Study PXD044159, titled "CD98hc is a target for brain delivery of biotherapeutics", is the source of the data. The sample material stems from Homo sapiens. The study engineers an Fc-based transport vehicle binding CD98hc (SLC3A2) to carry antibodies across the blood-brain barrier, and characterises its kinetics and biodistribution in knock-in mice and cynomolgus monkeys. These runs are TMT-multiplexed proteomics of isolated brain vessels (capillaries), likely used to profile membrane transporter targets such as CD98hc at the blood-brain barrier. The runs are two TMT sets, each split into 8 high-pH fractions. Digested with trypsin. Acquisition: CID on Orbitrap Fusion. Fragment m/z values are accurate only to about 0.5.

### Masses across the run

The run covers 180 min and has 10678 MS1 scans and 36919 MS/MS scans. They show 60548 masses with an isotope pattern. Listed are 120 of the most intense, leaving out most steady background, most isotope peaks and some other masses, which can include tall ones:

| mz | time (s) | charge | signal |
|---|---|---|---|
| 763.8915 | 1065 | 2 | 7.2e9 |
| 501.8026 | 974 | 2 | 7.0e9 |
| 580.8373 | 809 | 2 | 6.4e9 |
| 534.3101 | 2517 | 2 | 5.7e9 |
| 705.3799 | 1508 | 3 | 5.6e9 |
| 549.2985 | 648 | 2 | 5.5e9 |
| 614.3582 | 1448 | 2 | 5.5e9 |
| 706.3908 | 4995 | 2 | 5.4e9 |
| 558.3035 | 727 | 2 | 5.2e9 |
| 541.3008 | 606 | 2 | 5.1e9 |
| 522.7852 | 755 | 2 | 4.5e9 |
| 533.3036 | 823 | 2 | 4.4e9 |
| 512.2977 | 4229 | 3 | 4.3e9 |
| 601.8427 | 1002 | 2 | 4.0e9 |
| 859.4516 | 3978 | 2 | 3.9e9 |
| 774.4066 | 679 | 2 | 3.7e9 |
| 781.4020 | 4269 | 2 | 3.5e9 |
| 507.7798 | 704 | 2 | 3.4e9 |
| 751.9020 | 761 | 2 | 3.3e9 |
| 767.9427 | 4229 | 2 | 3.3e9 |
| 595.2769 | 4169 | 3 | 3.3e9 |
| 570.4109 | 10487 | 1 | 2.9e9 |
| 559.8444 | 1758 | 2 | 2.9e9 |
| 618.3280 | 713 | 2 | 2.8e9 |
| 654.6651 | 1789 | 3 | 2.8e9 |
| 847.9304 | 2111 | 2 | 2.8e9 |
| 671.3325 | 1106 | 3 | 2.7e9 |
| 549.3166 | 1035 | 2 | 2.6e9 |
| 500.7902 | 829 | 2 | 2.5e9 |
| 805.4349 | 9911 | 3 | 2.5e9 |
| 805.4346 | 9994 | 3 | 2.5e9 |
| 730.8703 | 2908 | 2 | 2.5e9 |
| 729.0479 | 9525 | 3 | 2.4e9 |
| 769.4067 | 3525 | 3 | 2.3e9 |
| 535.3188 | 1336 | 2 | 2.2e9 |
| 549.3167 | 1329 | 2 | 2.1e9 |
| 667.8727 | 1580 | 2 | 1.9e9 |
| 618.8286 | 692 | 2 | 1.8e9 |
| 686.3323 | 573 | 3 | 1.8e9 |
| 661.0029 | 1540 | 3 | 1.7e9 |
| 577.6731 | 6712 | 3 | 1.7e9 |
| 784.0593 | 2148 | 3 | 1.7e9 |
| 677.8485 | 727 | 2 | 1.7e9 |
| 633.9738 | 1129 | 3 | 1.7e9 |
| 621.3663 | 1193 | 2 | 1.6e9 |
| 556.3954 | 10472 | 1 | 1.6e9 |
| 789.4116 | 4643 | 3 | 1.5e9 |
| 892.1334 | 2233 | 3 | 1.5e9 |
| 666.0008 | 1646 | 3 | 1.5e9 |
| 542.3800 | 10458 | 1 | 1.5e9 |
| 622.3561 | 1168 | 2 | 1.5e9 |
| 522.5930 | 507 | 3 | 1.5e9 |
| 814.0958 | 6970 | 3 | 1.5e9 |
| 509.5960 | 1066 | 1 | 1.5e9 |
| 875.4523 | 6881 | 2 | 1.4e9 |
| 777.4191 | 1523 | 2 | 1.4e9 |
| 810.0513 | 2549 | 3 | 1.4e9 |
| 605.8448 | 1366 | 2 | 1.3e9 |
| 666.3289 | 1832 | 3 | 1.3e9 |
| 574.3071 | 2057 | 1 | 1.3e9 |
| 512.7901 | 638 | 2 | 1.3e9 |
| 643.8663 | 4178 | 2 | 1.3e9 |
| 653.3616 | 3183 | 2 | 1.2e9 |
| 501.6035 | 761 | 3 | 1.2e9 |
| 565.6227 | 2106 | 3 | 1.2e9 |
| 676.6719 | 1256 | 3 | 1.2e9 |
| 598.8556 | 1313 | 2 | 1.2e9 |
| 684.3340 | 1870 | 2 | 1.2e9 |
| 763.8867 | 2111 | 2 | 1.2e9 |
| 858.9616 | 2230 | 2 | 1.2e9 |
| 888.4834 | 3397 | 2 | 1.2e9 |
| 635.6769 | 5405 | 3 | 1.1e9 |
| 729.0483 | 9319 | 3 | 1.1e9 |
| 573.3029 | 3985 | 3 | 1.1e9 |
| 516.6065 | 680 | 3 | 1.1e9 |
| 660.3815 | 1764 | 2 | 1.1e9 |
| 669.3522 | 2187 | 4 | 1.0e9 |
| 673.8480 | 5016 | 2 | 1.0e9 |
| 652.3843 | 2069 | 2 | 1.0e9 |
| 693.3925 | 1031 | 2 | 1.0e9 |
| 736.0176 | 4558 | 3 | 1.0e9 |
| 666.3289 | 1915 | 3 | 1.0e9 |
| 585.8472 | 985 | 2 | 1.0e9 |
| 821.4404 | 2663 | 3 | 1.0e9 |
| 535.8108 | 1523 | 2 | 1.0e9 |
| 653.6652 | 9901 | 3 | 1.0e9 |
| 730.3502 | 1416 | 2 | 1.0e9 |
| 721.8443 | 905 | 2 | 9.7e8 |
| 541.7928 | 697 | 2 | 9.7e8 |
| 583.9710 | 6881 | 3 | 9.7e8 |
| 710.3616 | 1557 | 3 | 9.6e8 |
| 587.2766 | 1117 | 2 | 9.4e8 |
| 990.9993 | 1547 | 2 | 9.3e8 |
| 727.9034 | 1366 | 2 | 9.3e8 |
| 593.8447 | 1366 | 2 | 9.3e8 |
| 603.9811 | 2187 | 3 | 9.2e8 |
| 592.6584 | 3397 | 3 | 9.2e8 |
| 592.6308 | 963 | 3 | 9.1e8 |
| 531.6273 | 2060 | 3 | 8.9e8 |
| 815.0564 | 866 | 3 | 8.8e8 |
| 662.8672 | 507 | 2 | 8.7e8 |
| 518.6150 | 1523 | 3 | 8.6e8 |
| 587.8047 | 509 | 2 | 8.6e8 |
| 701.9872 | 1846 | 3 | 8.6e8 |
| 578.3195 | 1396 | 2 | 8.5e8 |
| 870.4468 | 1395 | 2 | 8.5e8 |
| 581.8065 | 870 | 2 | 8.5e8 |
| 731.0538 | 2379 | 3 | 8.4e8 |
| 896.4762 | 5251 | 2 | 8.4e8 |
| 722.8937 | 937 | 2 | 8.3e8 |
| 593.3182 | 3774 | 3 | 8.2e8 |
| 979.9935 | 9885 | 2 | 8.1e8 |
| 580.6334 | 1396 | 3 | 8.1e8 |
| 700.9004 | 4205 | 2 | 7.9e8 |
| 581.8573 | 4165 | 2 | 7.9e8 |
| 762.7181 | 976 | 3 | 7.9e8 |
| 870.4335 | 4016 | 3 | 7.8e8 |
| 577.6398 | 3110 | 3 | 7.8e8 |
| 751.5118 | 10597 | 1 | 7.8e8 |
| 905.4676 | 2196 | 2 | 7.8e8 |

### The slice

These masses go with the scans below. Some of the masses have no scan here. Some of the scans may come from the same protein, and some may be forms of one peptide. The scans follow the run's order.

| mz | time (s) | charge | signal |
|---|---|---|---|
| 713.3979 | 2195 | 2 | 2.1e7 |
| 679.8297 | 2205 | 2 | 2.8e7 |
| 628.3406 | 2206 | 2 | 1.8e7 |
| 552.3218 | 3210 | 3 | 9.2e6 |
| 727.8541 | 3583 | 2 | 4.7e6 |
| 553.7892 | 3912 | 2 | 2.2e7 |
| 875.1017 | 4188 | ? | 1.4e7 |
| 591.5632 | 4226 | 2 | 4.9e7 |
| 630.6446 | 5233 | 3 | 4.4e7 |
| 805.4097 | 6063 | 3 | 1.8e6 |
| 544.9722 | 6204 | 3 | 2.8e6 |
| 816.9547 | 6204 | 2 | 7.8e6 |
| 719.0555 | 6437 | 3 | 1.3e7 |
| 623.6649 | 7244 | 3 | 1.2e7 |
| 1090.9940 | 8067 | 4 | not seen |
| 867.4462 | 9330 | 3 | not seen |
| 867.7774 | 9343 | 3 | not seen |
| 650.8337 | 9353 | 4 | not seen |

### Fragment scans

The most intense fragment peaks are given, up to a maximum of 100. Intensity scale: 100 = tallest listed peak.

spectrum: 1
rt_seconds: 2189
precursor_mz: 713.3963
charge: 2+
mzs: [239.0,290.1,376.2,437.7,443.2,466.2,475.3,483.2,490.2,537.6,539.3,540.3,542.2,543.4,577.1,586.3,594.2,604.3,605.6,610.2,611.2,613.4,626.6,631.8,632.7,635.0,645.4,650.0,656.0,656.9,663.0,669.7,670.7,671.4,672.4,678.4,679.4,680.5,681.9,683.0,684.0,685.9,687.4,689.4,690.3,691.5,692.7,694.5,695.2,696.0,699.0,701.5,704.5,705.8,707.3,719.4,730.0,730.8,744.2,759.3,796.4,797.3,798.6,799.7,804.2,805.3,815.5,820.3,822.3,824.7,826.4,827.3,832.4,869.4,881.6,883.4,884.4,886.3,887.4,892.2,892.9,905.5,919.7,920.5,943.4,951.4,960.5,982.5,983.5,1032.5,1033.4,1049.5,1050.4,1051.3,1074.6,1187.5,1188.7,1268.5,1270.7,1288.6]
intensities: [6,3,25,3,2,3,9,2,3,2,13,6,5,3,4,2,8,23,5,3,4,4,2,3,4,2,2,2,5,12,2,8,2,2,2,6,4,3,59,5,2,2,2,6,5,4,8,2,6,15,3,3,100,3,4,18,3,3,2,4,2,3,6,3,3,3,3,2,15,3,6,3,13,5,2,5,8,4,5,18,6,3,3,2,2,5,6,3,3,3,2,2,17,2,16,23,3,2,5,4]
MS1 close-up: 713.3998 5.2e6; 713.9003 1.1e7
Interpretation: HTLNQIDEVK[+229.1629] (prob. 99%)
Explained peaks: 704.5 [precursor-H2O++]; 376.2 [y1+]; 1187.5 [y8+]; 604.3 [y3+]; 719.4 [y4+]; 1050.4 [b9+]; 1074.6 [y7+]; 822.3 [b7+]; 832.4 [y5+]; 475.3 [y2+]; 594.2 [b5+]; 239.0 [b2+]; 689.4 [b6-H2O+]; 960.5 [y6+]; 951.4 [b8+]; 1270.7 [y9-H2O+]; 707.3 [b6+]; 577.1 [b5-NH3+]; 1288.6 [y9+]; 815.5 [y5-NH3+]; 1032.5 [b9-H2O+]; 1188.7 [y8+ iso1]; 466.2 [b4+]; 1051.3 [b9+ iso1]

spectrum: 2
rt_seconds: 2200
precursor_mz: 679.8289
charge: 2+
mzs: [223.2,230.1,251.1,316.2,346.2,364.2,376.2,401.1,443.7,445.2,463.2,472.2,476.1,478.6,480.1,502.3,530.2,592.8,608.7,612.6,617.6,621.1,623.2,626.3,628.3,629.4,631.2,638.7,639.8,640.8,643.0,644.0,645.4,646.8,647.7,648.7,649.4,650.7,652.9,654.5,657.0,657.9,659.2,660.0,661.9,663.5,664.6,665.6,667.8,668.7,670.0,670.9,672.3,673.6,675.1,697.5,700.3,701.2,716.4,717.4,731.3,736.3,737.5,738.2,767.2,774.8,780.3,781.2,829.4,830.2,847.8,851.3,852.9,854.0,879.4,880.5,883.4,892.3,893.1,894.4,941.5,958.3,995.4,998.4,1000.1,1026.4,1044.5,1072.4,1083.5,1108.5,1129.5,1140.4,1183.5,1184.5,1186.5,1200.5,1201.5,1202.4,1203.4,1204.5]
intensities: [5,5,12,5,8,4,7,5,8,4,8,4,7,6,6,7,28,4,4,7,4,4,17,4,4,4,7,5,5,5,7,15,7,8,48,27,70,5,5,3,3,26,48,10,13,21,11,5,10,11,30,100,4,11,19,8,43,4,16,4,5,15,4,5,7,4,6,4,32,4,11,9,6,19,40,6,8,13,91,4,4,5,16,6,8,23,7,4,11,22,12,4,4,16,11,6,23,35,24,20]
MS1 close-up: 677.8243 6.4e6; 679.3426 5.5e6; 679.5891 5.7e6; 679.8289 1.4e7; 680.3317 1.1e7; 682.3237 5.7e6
Interpretation: [+229.1629]-GNEEGYFGTR (prob. 99%)
Explained peaks: 670.9 [precursor-H2O++]; 659.2 [b4+]; 700.3 [y6+]; 879.4 [b6+]; 829.4 [y7+]; 530.2 [b3+]; 1026.4 [b7+]; 716.4 [b5+]; 1184.5 [b9+]; 1083.5 [b8+]; 660.0 [b4+ iso1]; 463.2 [y4-NH3+]; 502.3 [a3+]; 631.2 [a4+]; 998.4 [a7+]; 880.5 [b6+ iso1]; 480.1 [y4+]; 401.1 [b2+]; 316.2 [y3-NH3+]; 958.3 [y8+]; 830.2 [y7+ iso1]; 717.4 [b5+ iso1]; 701.2 [y6+ iso1]; 626.3 [y5-NH3+]; 1072.4 [y9+]

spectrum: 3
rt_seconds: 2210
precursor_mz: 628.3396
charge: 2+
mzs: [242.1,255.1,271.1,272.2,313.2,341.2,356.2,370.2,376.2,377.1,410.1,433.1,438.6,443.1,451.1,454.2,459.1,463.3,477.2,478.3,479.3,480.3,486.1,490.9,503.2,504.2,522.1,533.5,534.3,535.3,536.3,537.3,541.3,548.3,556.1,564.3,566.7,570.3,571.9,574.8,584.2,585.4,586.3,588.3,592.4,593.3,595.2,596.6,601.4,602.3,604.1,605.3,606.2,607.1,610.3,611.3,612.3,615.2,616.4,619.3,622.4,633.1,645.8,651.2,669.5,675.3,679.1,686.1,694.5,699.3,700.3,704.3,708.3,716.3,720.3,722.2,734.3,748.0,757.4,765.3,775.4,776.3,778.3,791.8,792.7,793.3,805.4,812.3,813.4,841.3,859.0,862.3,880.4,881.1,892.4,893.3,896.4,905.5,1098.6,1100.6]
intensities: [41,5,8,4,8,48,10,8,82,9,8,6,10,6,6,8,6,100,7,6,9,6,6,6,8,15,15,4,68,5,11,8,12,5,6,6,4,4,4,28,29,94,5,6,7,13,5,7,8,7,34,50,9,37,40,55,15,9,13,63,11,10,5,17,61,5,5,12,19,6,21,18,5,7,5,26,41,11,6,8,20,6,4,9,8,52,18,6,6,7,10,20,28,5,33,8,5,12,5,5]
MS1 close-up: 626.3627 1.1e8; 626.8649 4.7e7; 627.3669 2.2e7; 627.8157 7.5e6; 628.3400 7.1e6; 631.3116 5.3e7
Interpretation: YSSLAEAASK[+229.1629] (prob. 99%)
Explained peaks: 463.3 [y2+]; 376.2 [y1+]; 534.3 [y3+]; 619.3 [precursor-H2O++]; 793.3 [b8+]; 605.3 [y4+]; 734.3 [y5+]; 880.4 [b9+]; 722.2 [b7+]; 862.3 [b9-H2O+]; 775.4 [b8-H2O+]; 805.4 [y6+]; 704.3 [b7-H2O+]; 651.2 [b6+]; 522.1 [b5+]; 504.2 [b5-H2O+]; 377.1 [y1+ iso1]; 606.2 [y4+ iso1]; 503.2 [y8++]; 433.1 [b4-H2O+]; 588.3 [y4-NH3+]; 451.1 [b4+]; 776.3 [b8-H2O+ iso1]; 535.3 [y3+ iso1]

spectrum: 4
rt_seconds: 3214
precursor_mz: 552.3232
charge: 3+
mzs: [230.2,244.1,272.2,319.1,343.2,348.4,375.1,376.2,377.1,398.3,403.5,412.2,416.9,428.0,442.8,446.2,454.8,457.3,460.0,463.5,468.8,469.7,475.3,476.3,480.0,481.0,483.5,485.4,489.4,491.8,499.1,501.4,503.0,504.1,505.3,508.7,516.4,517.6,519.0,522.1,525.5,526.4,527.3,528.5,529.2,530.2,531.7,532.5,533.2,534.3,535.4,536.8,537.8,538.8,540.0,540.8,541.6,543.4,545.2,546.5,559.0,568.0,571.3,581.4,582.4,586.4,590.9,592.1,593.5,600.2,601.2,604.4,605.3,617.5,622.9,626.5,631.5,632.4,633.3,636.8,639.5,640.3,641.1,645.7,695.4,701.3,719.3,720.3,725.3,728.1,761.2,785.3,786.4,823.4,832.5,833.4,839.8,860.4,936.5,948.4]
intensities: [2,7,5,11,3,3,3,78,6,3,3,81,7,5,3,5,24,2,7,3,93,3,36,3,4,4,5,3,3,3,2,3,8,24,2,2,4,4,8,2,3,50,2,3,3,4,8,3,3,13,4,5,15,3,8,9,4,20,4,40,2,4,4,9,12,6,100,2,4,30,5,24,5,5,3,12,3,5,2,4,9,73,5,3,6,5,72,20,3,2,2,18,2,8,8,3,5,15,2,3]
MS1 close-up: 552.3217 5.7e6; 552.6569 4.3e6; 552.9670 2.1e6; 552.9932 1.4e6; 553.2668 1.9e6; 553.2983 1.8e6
Compared with scan 1, this peptide measures about 229.17 Da heavier. Shared peaks include scan 1's y1+, y2+, y3+, y4+ and y5+. Shifted by that mass: that scan's b4+ to 695.4, b5+ to 823.4, b6+ to 936.5.
Interpretation: [+229.1629]-HTLNQIDEVK[+229.1629] (prob. 99%)
Explained peaks: 590.9 [b8++]; 468.8 [b6++]; 412.2 [b5++]; 376.2 [y1+]; 640.3 [b9++]; 719.3 [y4+]; 526.4 [b7++]; 546.5 [precursor-H2O+++]; 475.3 [y2+]; 604.4 [y3+]; 720.3 [y4+ iso1]; 537.8 [y7++]; 581.4 [b3+]; 832.5 [y5+]; 823.4 [b5+]; 695.4 [b4+]; 377.1 [y1+ iso1]; 605.3 [y3+ iso1]; 476.3 [y2+ iso1]; 833.4 [y5+ iso1]; 936.5 [b6+]

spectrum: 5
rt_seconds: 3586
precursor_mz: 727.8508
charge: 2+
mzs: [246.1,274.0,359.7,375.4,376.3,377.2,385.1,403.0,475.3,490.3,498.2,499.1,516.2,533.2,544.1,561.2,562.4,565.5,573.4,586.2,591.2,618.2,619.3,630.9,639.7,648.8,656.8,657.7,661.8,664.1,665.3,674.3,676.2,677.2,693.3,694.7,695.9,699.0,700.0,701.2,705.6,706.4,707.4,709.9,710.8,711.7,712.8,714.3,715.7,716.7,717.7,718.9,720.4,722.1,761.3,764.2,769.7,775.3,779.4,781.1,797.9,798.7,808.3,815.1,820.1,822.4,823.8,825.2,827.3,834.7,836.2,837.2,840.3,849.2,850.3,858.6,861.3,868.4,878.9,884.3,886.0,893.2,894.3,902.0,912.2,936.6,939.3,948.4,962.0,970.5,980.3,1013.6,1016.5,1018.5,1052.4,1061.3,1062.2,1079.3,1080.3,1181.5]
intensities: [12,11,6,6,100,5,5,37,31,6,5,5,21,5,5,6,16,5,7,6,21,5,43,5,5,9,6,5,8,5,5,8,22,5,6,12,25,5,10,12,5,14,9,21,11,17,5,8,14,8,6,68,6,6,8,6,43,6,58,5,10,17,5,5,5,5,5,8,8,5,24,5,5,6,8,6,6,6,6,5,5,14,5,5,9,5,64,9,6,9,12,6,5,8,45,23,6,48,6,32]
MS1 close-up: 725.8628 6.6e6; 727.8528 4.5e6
Interpretation: C[+57.0215]IELC[+57.0215]C[+57.0215]GSVK[+229.1629] (prob. 99%)
Explained peaks: 376.3 [y1+]; 718.9 [precursor-H2O++]; 939.3 [y6+]; 779.4 [y5+]; 1079.3 [b9+]; 1052.4 [y7+]; 619.3 [y4+]; 403.0 [b3+]; 1181.5 [y8+]; 475.3 [y2+]; 836.2 [b6+]; 1061.3 [b9-H2O+]; 676.2 [b5+]; 591.2 [y8++]; 516.2 [b4+]; 562.4 [y3+]; 893.2 [b7+]; 980.3 [b8+]; 246.1 [a2+]; 274.0 [b2+]; 761.3 [y5-H2O+]; 1080.3 [b9+ iso1]; 1062.2 [b9-H2O+ iso1]; 837.2 [b6+ iso1]; 894.3 [b7+ iso1]; 377.2 [y1+ iso1]; 498.2 [b4-H2O+]; 677.2 [b5+ iso1]; 385.1 [b3-H2O+]

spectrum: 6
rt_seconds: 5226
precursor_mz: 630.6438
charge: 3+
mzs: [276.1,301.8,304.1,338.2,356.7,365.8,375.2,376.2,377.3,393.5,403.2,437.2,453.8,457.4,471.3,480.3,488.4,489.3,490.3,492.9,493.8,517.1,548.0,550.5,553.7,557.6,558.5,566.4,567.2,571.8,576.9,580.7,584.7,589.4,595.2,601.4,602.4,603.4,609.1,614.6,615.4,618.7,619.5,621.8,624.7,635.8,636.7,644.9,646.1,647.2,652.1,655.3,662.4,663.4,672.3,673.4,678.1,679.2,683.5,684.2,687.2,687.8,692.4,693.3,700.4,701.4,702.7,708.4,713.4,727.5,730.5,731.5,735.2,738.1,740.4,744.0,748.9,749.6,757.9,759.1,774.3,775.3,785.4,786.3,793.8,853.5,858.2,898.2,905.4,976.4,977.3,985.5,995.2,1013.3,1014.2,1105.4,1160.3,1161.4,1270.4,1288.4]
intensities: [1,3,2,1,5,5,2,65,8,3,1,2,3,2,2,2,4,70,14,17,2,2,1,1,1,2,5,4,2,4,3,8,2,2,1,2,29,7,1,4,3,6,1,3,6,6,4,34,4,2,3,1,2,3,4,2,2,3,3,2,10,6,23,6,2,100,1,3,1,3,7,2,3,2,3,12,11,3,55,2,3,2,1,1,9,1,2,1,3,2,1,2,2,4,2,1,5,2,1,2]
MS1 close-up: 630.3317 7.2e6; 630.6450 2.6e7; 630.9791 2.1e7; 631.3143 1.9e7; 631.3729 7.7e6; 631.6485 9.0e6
Interpretation: EHAVEGDC[+57.0215]DFQLLK[+229.1629] (prob. 99%)
Explained peaks: 701.4 [b12++]; 489.3 [y2+]; 376.2 [y1+]; 757.9 [b13++]; 644.9 [b11++]; 602.4 [y3+]; 692.4 [b12-H2O++]; 490.3 [y2+ iso1]; 748.9 [b13-H2O++]; 377.3 [y1+ iso1]; 580.7 [b10++]; 730.5 [y4+]; 603.4 [y3+ iso1]; 1160.3 [b10+]; 1013.3 [b9+]; 576.9 [y7++]; 727.5 [y10++]; 301.8 [y3++]; 437.2 [b4+]; 1161.4 [b10+ iso1]; 1014.2 [b9+ iso1]; 731.5 [y4+ iso1]

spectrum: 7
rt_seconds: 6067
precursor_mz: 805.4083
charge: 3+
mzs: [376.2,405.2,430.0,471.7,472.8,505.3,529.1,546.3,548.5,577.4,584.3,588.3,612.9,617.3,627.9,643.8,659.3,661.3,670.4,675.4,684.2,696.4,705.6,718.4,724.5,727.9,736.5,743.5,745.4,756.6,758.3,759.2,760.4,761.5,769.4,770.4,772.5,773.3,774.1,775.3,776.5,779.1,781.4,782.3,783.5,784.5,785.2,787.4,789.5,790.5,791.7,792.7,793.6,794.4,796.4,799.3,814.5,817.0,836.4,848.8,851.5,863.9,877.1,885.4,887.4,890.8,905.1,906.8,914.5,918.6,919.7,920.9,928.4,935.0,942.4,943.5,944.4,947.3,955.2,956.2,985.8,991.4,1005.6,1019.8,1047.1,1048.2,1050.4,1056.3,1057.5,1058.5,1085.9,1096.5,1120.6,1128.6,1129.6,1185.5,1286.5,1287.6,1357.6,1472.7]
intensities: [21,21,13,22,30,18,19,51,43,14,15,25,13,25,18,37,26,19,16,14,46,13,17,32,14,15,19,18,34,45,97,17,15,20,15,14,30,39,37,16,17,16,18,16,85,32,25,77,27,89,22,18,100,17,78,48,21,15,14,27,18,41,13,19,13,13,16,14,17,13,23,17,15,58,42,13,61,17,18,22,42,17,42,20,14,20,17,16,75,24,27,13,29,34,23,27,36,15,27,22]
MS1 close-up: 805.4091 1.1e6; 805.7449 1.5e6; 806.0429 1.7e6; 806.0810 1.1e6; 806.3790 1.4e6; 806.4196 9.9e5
Interpretation: [+229.1629]-ENDAVWLATQN[+0.9840]HSTLVTER (prob. 70%); or [+229.1629]-ENDAVWLATQ[+0.9840]NHSTLVTER (prob. 30%)
Explained peaks, taking the likeliest candidate: 758.3 [b5+]; 796.4 [b12-H2O++]; 1057.5 [y9+ or b7+]; 944.4 [b6+]; 799.3 [precursor-H2O+++]; 1005.6 [b16++]; 942.4 [y8+]; 643.8 [y11++]; 1286.5 [y11+]; 1128.6 [b8+]; 718.4 [y6+]; 1120.6 [b18++]; 1357.6 [y12+ or b10+]; 1185.5 [y10+]; 848.8 [b13++]; 659.3 [b4+]; 617.3 [y5+]; 588.3 [b3+]; 1129.6 [b8+ iso1]; 471.7 [y8++]; 1472.7 [b11+]; 405.2 [y3+]; 759.2 [b5+ iso1]; 670.4 [b10-H2O++ or y12-H2O++]; 1287.6 [y11+ iso1]; 1047.1 [b17-H2O++]; 943.5 [y8+ iso1]

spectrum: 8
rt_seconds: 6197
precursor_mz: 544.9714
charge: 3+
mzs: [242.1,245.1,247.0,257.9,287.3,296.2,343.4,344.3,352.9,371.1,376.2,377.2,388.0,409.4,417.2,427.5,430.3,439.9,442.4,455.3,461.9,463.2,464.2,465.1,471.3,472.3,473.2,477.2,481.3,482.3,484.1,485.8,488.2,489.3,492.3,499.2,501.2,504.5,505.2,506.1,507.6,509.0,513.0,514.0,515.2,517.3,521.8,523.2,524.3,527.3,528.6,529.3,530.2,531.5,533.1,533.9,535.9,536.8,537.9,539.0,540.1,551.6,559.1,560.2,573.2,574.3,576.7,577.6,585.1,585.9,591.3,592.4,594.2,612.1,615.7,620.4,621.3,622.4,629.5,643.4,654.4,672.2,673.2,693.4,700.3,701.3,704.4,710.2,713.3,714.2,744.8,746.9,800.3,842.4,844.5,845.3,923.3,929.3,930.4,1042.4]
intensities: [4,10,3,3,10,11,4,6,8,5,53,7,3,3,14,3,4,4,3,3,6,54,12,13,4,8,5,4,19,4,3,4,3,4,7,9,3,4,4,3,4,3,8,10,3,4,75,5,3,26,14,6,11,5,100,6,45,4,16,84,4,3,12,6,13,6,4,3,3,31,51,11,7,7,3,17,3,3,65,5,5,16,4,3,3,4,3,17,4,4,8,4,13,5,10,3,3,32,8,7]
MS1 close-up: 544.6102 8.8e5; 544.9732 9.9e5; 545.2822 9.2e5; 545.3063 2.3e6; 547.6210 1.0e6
Interpretation: QSTEILQELQSK[+229.1629] (prob. 99%)
Explained peaks: 539.0 [precursor-H2O+++]; 521.8 [b9++]; 629.5 [b11++]; 463.2 [y2+]; 376.2 [y1+]; 591.3 [y3+]; 929.3 [b8+]; 585.9 [b10++]; 481.3 [y6++]; 620.4 [b11-H2O++]; 672.2 [b6+]; 537.9 [y7++]; 417.2 [y5++]; 573.2 [y3-H2O+]; 800.3 [b7+]; 465.1 [b8++]; 559.1 [b5+]; 464.2 [y2+ iso1]; 592.4 [y3+ iso1]; 296.2 [y3++]; 930.4 [b8+ iso1]; 377.2 [y1+ iso1]; 594.2 [y8++]; 1042.4 [b9+]; 560.2 [b5+ iso1]; 673.2 [b6+ iso1]; 704.4 [y4+]

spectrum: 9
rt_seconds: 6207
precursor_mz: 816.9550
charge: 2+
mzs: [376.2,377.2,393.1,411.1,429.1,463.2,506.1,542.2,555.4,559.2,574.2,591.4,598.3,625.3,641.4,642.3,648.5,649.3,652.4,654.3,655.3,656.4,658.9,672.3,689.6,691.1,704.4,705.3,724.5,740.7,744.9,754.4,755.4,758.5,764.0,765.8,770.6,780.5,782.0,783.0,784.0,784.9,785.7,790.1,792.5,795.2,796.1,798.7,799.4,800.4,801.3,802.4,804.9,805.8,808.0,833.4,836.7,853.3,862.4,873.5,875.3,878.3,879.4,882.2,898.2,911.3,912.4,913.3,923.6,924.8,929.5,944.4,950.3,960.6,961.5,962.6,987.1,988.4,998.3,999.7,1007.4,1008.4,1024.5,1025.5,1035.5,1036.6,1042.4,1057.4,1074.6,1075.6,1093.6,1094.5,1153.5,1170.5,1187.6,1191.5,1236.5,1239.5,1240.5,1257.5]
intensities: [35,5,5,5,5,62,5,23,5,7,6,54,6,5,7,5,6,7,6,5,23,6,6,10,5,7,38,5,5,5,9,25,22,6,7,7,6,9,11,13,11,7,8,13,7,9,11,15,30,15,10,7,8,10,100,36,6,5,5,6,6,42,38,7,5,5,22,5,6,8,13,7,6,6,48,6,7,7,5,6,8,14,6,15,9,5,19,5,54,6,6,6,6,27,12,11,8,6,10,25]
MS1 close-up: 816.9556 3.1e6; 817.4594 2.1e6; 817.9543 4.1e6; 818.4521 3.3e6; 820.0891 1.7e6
The same neutral mass as scan 8, at another charge and at about the same time. Recurring here: that scan's b6+, b7+, b8+, b9+, y1+, y2+, y3+ and y4+.
Interpretation: QSTEILQELQSK[+229.1629] (prob. 99%)
Explained peaks: 808.0 [precursor-H2O++]; 463.2 [y2+]; 1074.6 [y7+]; 591.4 [y3+]; 961.5 [y6+]; 704.4 [y4+]; 833.4 [y5+]; 376.2 [y1+]; 1170.5 [b10+]; 1257.5 [b11+]; 542.2 [b5-NH3+]; 655.3 [b6-NH3+]; 912.4 [b8-NH3+]; 1042.4 [b9+]; 800.4 [b7+]; 1025.5 [b9-NH3+]; 929.5 [b8+]; 1187.6 [y8+]; 1240.5 [b11-NH3+]; 801.3 [b7+ iso1]; 672.3 [b6+]; 559.2 [b5+]; 1153.5 [b10-NH3+]; 1024.5 [b9-H2O+]; 1075.6 [y7+ iso1]; 962.6 [y6+ iso1]; 656.4 [b6-NH3+ iso1]; 574.2 [y3-NH3+]; 1239.5 [b11-H2O+]; 705.3 [y4+ iso1]; 654.3 [b6-H2O+]; 429.1 [b4-NH3+]; 913.3 [b8-NH3+ iso1]; 377.2 [y1+ iso1]

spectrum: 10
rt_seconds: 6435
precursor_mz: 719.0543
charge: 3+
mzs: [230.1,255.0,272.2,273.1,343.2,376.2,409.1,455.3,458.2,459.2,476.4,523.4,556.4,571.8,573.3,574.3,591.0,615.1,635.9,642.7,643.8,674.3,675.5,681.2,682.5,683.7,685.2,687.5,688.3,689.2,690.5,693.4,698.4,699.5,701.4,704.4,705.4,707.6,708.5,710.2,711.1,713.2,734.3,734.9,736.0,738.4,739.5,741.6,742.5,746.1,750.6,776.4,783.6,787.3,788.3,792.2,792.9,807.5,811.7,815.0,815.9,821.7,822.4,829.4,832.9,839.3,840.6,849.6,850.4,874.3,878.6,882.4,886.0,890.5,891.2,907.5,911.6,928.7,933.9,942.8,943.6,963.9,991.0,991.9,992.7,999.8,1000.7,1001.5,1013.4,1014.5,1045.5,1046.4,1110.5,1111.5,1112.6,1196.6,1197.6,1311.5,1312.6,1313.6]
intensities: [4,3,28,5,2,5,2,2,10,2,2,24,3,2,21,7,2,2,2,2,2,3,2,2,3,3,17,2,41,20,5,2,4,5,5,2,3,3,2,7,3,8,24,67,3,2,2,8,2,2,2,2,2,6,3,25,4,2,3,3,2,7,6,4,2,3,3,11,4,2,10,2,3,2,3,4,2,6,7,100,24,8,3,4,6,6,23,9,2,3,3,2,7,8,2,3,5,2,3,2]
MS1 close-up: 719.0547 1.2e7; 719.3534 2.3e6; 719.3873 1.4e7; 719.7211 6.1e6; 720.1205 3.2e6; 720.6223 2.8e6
Interpretation: [+229.1629]-LDDDK[+229.1629]PPEIC[+57.0215]LEPR (prob. 99%)
Explained peaks: 942.8 [b12++]; 688.3 [b4+]; 272.2 [y2+]; 792.2 [y11++]; 523.4 [b5++]; 734.3 [y10++]; 573.3 [b3+]; 689.2 [b4+ iso1]; 685.2 [b8++]; 849.6 [y12++]; 458.2 [b2+]; 713.2 [precursor-H2O+++]; 1110.5 [y9+]; 574.3 [b3+ iso1]; 787.3 [y6+]; 1045.5 [b5+]; 788.3 [y6+ iso1]; 674.3 [y5+]; 991.0 [b13++]; 343.2 [b1+]; 1013.4 [y8+]; 1046.4 [b5+ iso1]; 459.2 [b2+ iso1]

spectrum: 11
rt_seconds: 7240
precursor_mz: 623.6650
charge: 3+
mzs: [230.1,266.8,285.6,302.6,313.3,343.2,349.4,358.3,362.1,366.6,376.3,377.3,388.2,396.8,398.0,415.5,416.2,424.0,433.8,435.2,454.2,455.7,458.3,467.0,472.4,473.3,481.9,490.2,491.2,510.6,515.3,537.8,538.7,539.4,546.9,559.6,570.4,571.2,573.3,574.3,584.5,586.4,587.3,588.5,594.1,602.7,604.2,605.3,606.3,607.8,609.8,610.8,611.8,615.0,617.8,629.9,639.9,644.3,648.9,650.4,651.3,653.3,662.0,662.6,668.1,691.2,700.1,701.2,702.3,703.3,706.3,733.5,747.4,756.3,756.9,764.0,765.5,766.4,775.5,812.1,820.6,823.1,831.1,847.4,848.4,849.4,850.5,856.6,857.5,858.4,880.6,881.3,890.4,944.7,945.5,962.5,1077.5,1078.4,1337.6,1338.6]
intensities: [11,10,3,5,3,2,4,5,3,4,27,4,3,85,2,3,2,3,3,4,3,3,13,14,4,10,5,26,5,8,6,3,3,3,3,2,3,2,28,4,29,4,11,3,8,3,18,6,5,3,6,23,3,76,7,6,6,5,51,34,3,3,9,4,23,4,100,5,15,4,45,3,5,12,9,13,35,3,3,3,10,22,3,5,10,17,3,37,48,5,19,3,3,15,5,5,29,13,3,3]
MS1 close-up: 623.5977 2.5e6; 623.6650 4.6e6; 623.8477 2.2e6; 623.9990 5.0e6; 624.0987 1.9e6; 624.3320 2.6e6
Interpretation: [+229.1629]-LDDEFLDMERK[+229.1629] (prob. 99%)
Explained peaks: 396.8 [y4++]; 648.9 [y8++]; 706.3 [y9++]; 1077.5 [b7+]; 584.5 [y7++]; 573.3 [b3+]; 376.3 [y1+]; 849.4 [b5+]; 702.3 [b4+]; 458.3 [b2+]; 1078.4 [b7+ iso1]; 764.0 [y10++]; 266.8 [y2++]; 644.3 [y3-NH3+]; 747.4 [b10++]; 962.5 [b6+]; 574.3 [b3+ iso1]; 703.3 [b4+ iso1]; 377.3 [y1+ iso1]; 1337.6 [b9+]; 850.5 [b5+ iso1]; 1338.6 [b9+ iso1]; 343.2 [b1+]

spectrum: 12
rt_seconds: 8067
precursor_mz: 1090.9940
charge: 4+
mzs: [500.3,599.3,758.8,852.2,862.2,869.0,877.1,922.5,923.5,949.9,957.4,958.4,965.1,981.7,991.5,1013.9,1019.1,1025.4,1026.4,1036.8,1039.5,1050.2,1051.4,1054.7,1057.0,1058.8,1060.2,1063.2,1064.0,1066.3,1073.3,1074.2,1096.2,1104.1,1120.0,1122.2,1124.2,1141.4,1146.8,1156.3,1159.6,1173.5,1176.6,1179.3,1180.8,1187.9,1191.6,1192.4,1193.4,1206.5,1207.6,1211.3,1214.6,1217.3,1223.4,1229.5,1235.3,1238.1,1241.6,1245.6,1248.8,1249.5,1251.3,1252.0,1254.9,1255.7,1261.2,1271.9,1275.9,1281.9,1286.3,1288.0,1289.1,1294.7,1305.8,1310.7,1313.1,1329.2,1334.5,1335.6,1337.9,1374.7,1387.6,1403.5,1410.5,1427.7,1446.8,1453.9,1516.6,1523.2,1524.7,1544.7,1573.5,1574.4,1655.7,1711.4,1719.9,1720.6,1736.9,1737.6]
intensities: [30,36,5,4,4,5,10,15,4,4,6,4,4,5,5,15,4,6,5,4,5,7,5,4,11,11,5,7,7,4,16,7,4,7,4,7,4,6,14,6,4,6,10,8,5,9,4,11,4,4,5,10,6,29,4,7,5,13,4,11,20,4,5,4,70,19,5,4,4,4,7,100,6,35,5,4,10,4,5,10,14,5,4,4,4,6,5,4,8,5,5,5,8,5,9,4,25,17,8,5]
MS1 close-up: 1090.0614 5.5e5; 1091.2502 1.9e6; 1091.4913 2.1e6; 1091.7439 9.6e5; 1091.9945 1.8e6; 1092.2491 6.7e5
Interpretation: [+229.1629]-AEGQSC[+57.0215]ESNPNLGYPC[+57.0215]NHVMLSC[+57.0215]C[+57.0215]EGEEPLIVPEVR (prob. 99%)
Explained peaks: 599.3 [y5+]; 1294.7 [b21++]; 500.3 [y4+]; 1720.6 [b28++]; 922.5 [y8+]; 1337.9 [b22++]; 1238.1 [b20++]; 1192.4 [b9+]; 1058.8 [y18++]; 1313.1 [y22++]; 1655.7 [b27++]; 1573.5 [b13+]; 1516.6 [b12+]; 1574.4 [b13+ iso1]; 991.5 [b7+]; 923.5 [y8+ iso1]; 1403.5 [b11+]; 1193.4 [b9+ iso1]

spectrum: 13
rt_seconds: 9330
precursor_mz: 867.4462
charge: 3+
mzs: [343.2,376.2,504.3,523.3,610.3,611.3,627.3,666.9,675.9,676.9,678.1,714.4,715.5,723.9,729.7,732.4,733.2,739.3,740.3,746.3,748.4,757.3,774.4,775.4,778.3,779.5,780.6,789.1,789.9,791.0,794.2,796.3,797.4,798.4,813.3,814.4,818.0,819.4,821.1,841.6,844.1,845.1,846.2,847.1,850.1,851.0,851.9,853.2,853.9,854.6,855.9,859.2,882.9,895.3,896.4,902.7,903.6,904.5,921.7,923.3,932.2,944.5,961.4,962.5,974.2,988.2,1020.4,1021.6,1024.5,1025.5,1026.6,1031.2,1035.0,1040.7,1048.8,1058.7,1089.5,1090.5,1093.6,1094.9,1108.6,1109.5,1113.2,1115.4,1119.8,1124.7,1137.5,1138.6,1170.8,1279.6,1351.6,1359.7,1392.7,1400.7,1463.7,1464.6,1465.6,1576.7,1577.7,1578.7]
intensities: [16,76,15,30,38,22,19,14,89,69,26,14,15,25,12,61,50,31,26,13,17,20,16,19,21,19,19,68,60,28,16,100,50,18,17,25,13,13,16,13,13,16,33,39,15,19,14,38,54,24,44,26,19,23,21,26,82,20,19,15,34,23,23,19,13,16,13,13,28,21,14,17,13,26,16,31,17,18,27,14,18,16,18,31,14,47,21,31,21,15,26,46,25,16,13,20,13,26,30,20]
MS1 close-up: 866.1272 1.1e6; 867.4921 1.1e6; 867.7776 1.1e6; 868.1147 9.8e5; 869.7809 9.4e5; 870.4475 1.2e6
Interpretation: [+229.1629]-ELGEDSTFGNALIEVGESM[+15.9949]K[+229.1629] (prob. 99%)
Explained peaks: 796.3 [y5+]; 675.9 [b11++]; 376.2 [y1+]; 789.1 [b13++]; 732.4 [b12++]; 853.9 [b14++]; 797.4 [y5+ iso1]; 610.3 [y3+]; 739.3 [y4+]; 1577.7 [b13+ iso1]; 523.3 [y2+]; 1024.5 [y7+]; 1576.7 [b13+]; 961.4 [b7+]; 895.3 [y6+]; 1025.5 [y7+ iso1]; 1137.5 [y8+]; 778.3 [y5-H2O+]; 1108.6 [b8+]; 1113.2 [b19++ or y19-NH3++]; 1109.5 [b8+ iso1]; 1279.6 [b10+]; 666.9 [b11-H2O++]; 1463.7 [b12+]

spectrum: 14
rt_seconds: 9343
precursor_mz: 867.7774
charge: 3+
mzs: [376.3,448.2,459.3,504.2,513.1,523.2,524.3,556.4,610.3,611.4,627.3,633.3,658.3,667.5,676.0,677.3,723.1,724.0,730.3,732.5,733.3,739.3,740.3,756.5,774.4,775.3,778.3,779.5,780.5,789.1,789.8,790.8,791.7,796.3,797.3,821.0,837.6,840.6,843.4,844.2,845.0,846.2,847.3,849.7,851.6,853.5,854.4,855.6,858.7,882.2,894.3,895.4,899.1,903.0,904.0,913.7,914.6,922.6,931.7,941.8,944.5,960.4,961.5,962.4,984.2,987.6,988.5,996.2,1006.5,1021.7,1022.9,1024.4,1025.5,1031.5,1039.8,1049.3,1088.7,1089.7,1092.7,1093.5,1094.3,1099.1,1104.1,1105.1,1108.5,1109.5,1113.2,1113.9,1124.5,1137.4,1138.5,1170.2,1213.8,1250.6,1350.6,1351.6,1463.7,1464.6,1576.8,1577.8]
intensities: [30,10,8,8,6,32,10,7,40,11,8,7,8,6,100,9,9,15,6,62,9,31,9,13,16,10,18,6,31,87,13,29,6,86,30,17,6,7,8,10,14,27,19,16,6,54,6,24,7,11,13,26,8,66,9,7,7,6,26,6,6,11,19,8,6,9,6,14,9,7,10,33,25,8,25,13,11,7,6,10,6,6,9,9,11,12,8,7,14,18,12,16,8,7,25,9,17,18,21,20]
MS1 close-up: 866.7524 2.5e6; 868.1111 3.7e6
Interpretation: [+229.1629]-ELGEDSTFGNALIEVGESM[+15.9949]K[+229.1629] via the M+1 peak (prob. 90%)
Explained peaks: 676.0 [b11++]; 789.1 [b13++]; 796.3 [y5+]; 903.0 [b15++]; 732.5 [b12++]; 853.5 [b14++]; 610.3 [y3+]; 1024.4 [y7+]; 523.2 [y2+]; 739.3 [y4+]; 797.3 [y5+ iso1]; 376.3 [y1+]; 931.7 [b16++]; 895.4 [y6+]; 1039.8 [b18++]; 1025.5 [y7+ iso1]; 1350.6 [b11+]; 1576.8 [b13+]; 1577.8 [b13+ iso1]; 961.5 [b7+]; 1464.6 [b12+ iso1]; 1137.4 [y8+ or a9+]; 1463.7 [b12+]; 996.2 [b17++]; 1108.5 [b8+]; 611.4 [y3+ iso1]; 524.3 [y2+ iso1]; 448.2 [y6++]; 1351.6 [b11+ iso1]; 740.3 [y4+ iso1]; 1104.1 [b19-H2O++]; 1006.5 [y7-H2O+]; 658.3 [b4+]; 962.4 [b7+ iso1]; 914.6 [y15++]; 1250.6 [y9+]; 922.6 [b16-H2O++]

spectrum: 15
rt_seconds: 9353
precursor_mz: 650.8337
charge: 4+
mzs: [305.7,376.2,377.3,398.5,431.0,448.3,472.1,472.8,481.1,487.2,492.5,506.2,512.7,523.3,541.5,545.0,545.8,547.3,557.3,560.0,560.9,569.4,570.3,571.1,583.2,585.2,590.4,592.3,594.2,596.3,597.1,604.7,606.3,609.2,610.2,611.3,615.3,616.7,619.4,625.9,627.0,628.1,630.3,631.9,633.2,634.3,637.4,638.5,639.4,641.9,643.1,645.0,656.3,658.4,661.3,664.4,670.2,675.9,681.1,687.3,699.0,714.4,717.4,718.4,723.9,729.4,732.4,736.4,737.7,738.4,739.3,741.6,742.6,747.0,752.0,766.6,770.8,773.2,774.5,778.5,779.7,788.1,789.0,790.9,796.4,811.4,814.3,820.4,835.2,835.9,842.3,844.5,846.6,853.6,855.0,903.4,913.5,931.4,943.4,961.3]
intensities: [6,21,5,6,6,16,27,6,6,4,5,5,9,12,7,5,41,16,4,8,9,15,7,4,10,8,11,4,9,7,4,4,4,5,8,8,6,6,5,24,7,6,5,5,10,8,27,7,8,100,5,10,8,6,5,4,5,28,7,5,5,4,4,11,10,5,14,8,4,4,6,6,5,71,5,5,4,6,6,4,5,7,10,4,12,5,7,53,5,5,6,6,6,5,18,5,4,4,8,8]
The same neutral mass as scan 13, at another charge and at about the same time. Shared peaks include scan 13's b11++, b12++, b13++, y1+, y2+, y3+, y4+ and y5+.
Interpretation: [+229.1629]-ELGEDSTFGNALIEVGESM[+15.9949]K[+229.1629] (prob. 99%)
Explained peaks: 747.0 [y12++]; 820.4 [y13++]; 675.9 [b11++]; 472.1 [b2+]; 625.9 [y9++]; 376.2 [y1+]; 448.3 [y6++]; 569.4 [y8++]; 732.4 [b12++]; 523.3 [y2+]; 796.4 [y5+]; 718.4 [y11++]; 789.0 [b13++]; 943.4 [b7-H2O+]; 610.2 [y3+]; 658.4 [b4+]; 739.3 [y4+]; 377.3 [y1+ iso1]

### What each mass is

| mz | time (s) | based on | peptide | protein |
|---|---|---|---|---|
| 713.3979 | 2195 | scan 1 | HTLNQIDEVK[+229.1629] | AHSG |
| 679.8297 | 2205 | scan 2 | [+229.1629]-GNEEGYFGTR | FBLN2 |
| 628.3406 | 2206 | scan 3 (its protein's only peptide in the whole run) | YSSLAEAASK[+229.1629] | CA1 (rests on one peptide) |
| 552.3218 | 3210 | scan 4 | [+229.1629]-HTLNQIDEVK[+229.1629] | AHSG |
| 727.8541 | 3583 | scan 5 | C[+57.0215]IELC[+57.0215]C[+57.0215]GSVK[+229.1629] | ATP1A1 |
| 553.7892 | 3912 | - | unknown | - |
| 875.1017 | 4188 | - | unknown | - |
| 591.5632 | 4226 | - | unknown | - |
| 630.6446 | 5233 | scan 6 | EHAVEGDC[+57.0215]DFQLLK[+229.1629] | AHSG |
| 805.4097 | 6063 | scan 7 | [+229.1629]-ENDAVWLATQN[+0.9840]HSTLVTER (site uncertain) | GIT1 |
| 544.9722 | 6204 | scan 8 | QSTEILQELQSK[+229.1629] | SH3GL3 |
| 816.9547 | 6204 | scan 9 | QSTEILQELQSK[+229.1629] | SH3GL3 |
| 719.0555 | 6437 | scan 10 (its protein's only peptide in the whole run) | [+229.1629]-LDDDK[+229.1629]PPEIC[+57.0215]LEPR | PHF24 (rests on one peptide) |
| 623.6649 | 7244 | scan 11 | [+229.1629]-LDDEFLDMERK[+229.1629] | SH3GL3 |
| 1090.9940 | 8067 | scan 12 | [+229.1629]-AEGQSC[+57.0215]ESNPNLGYPC[+57.0215]NHVMLSC[+57.0215]C[+57.0215]EGEEPLIVPEVR | FBLN2 |
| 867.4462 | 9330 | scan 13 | [+229.1629]-ELGEDSTFGNALIEVGESM[+15.9949]K[+229.1629] | SH3GL3 |
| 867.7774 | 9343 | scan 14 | [+229.1629]-ELGEDSTFGNALIEVGESM[+15.9949]K[+229.1629] via the M+1 peak | SH3GL3 |
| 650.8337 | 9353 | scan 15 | [+229.1629]-ELGEDSTFGNALIEVGESM[+15.9949]K[+229.1629] | SH3GL3 |

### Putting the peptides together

- Scans 1, 4 and 6: 2 peptides of Alpha-2-HS-glycoprotein (AHSG, P02765). These scans cover residues 58-67 and 107-120 of its 367 residues.
- Scans 2 and 12: 2 peptides of Fibulin-2 (FBLN2, P98095). These scans cover residues 530-565 and 1124-1133 of its 1184 residues.
- Scans 8, 9, 11, 13, 14 and 15: 3 peptides of Endophilin-A3 (SH3GL3, Q99963). These scans cover residues 29-39, 103-122 and 228-239 of its 347 residues.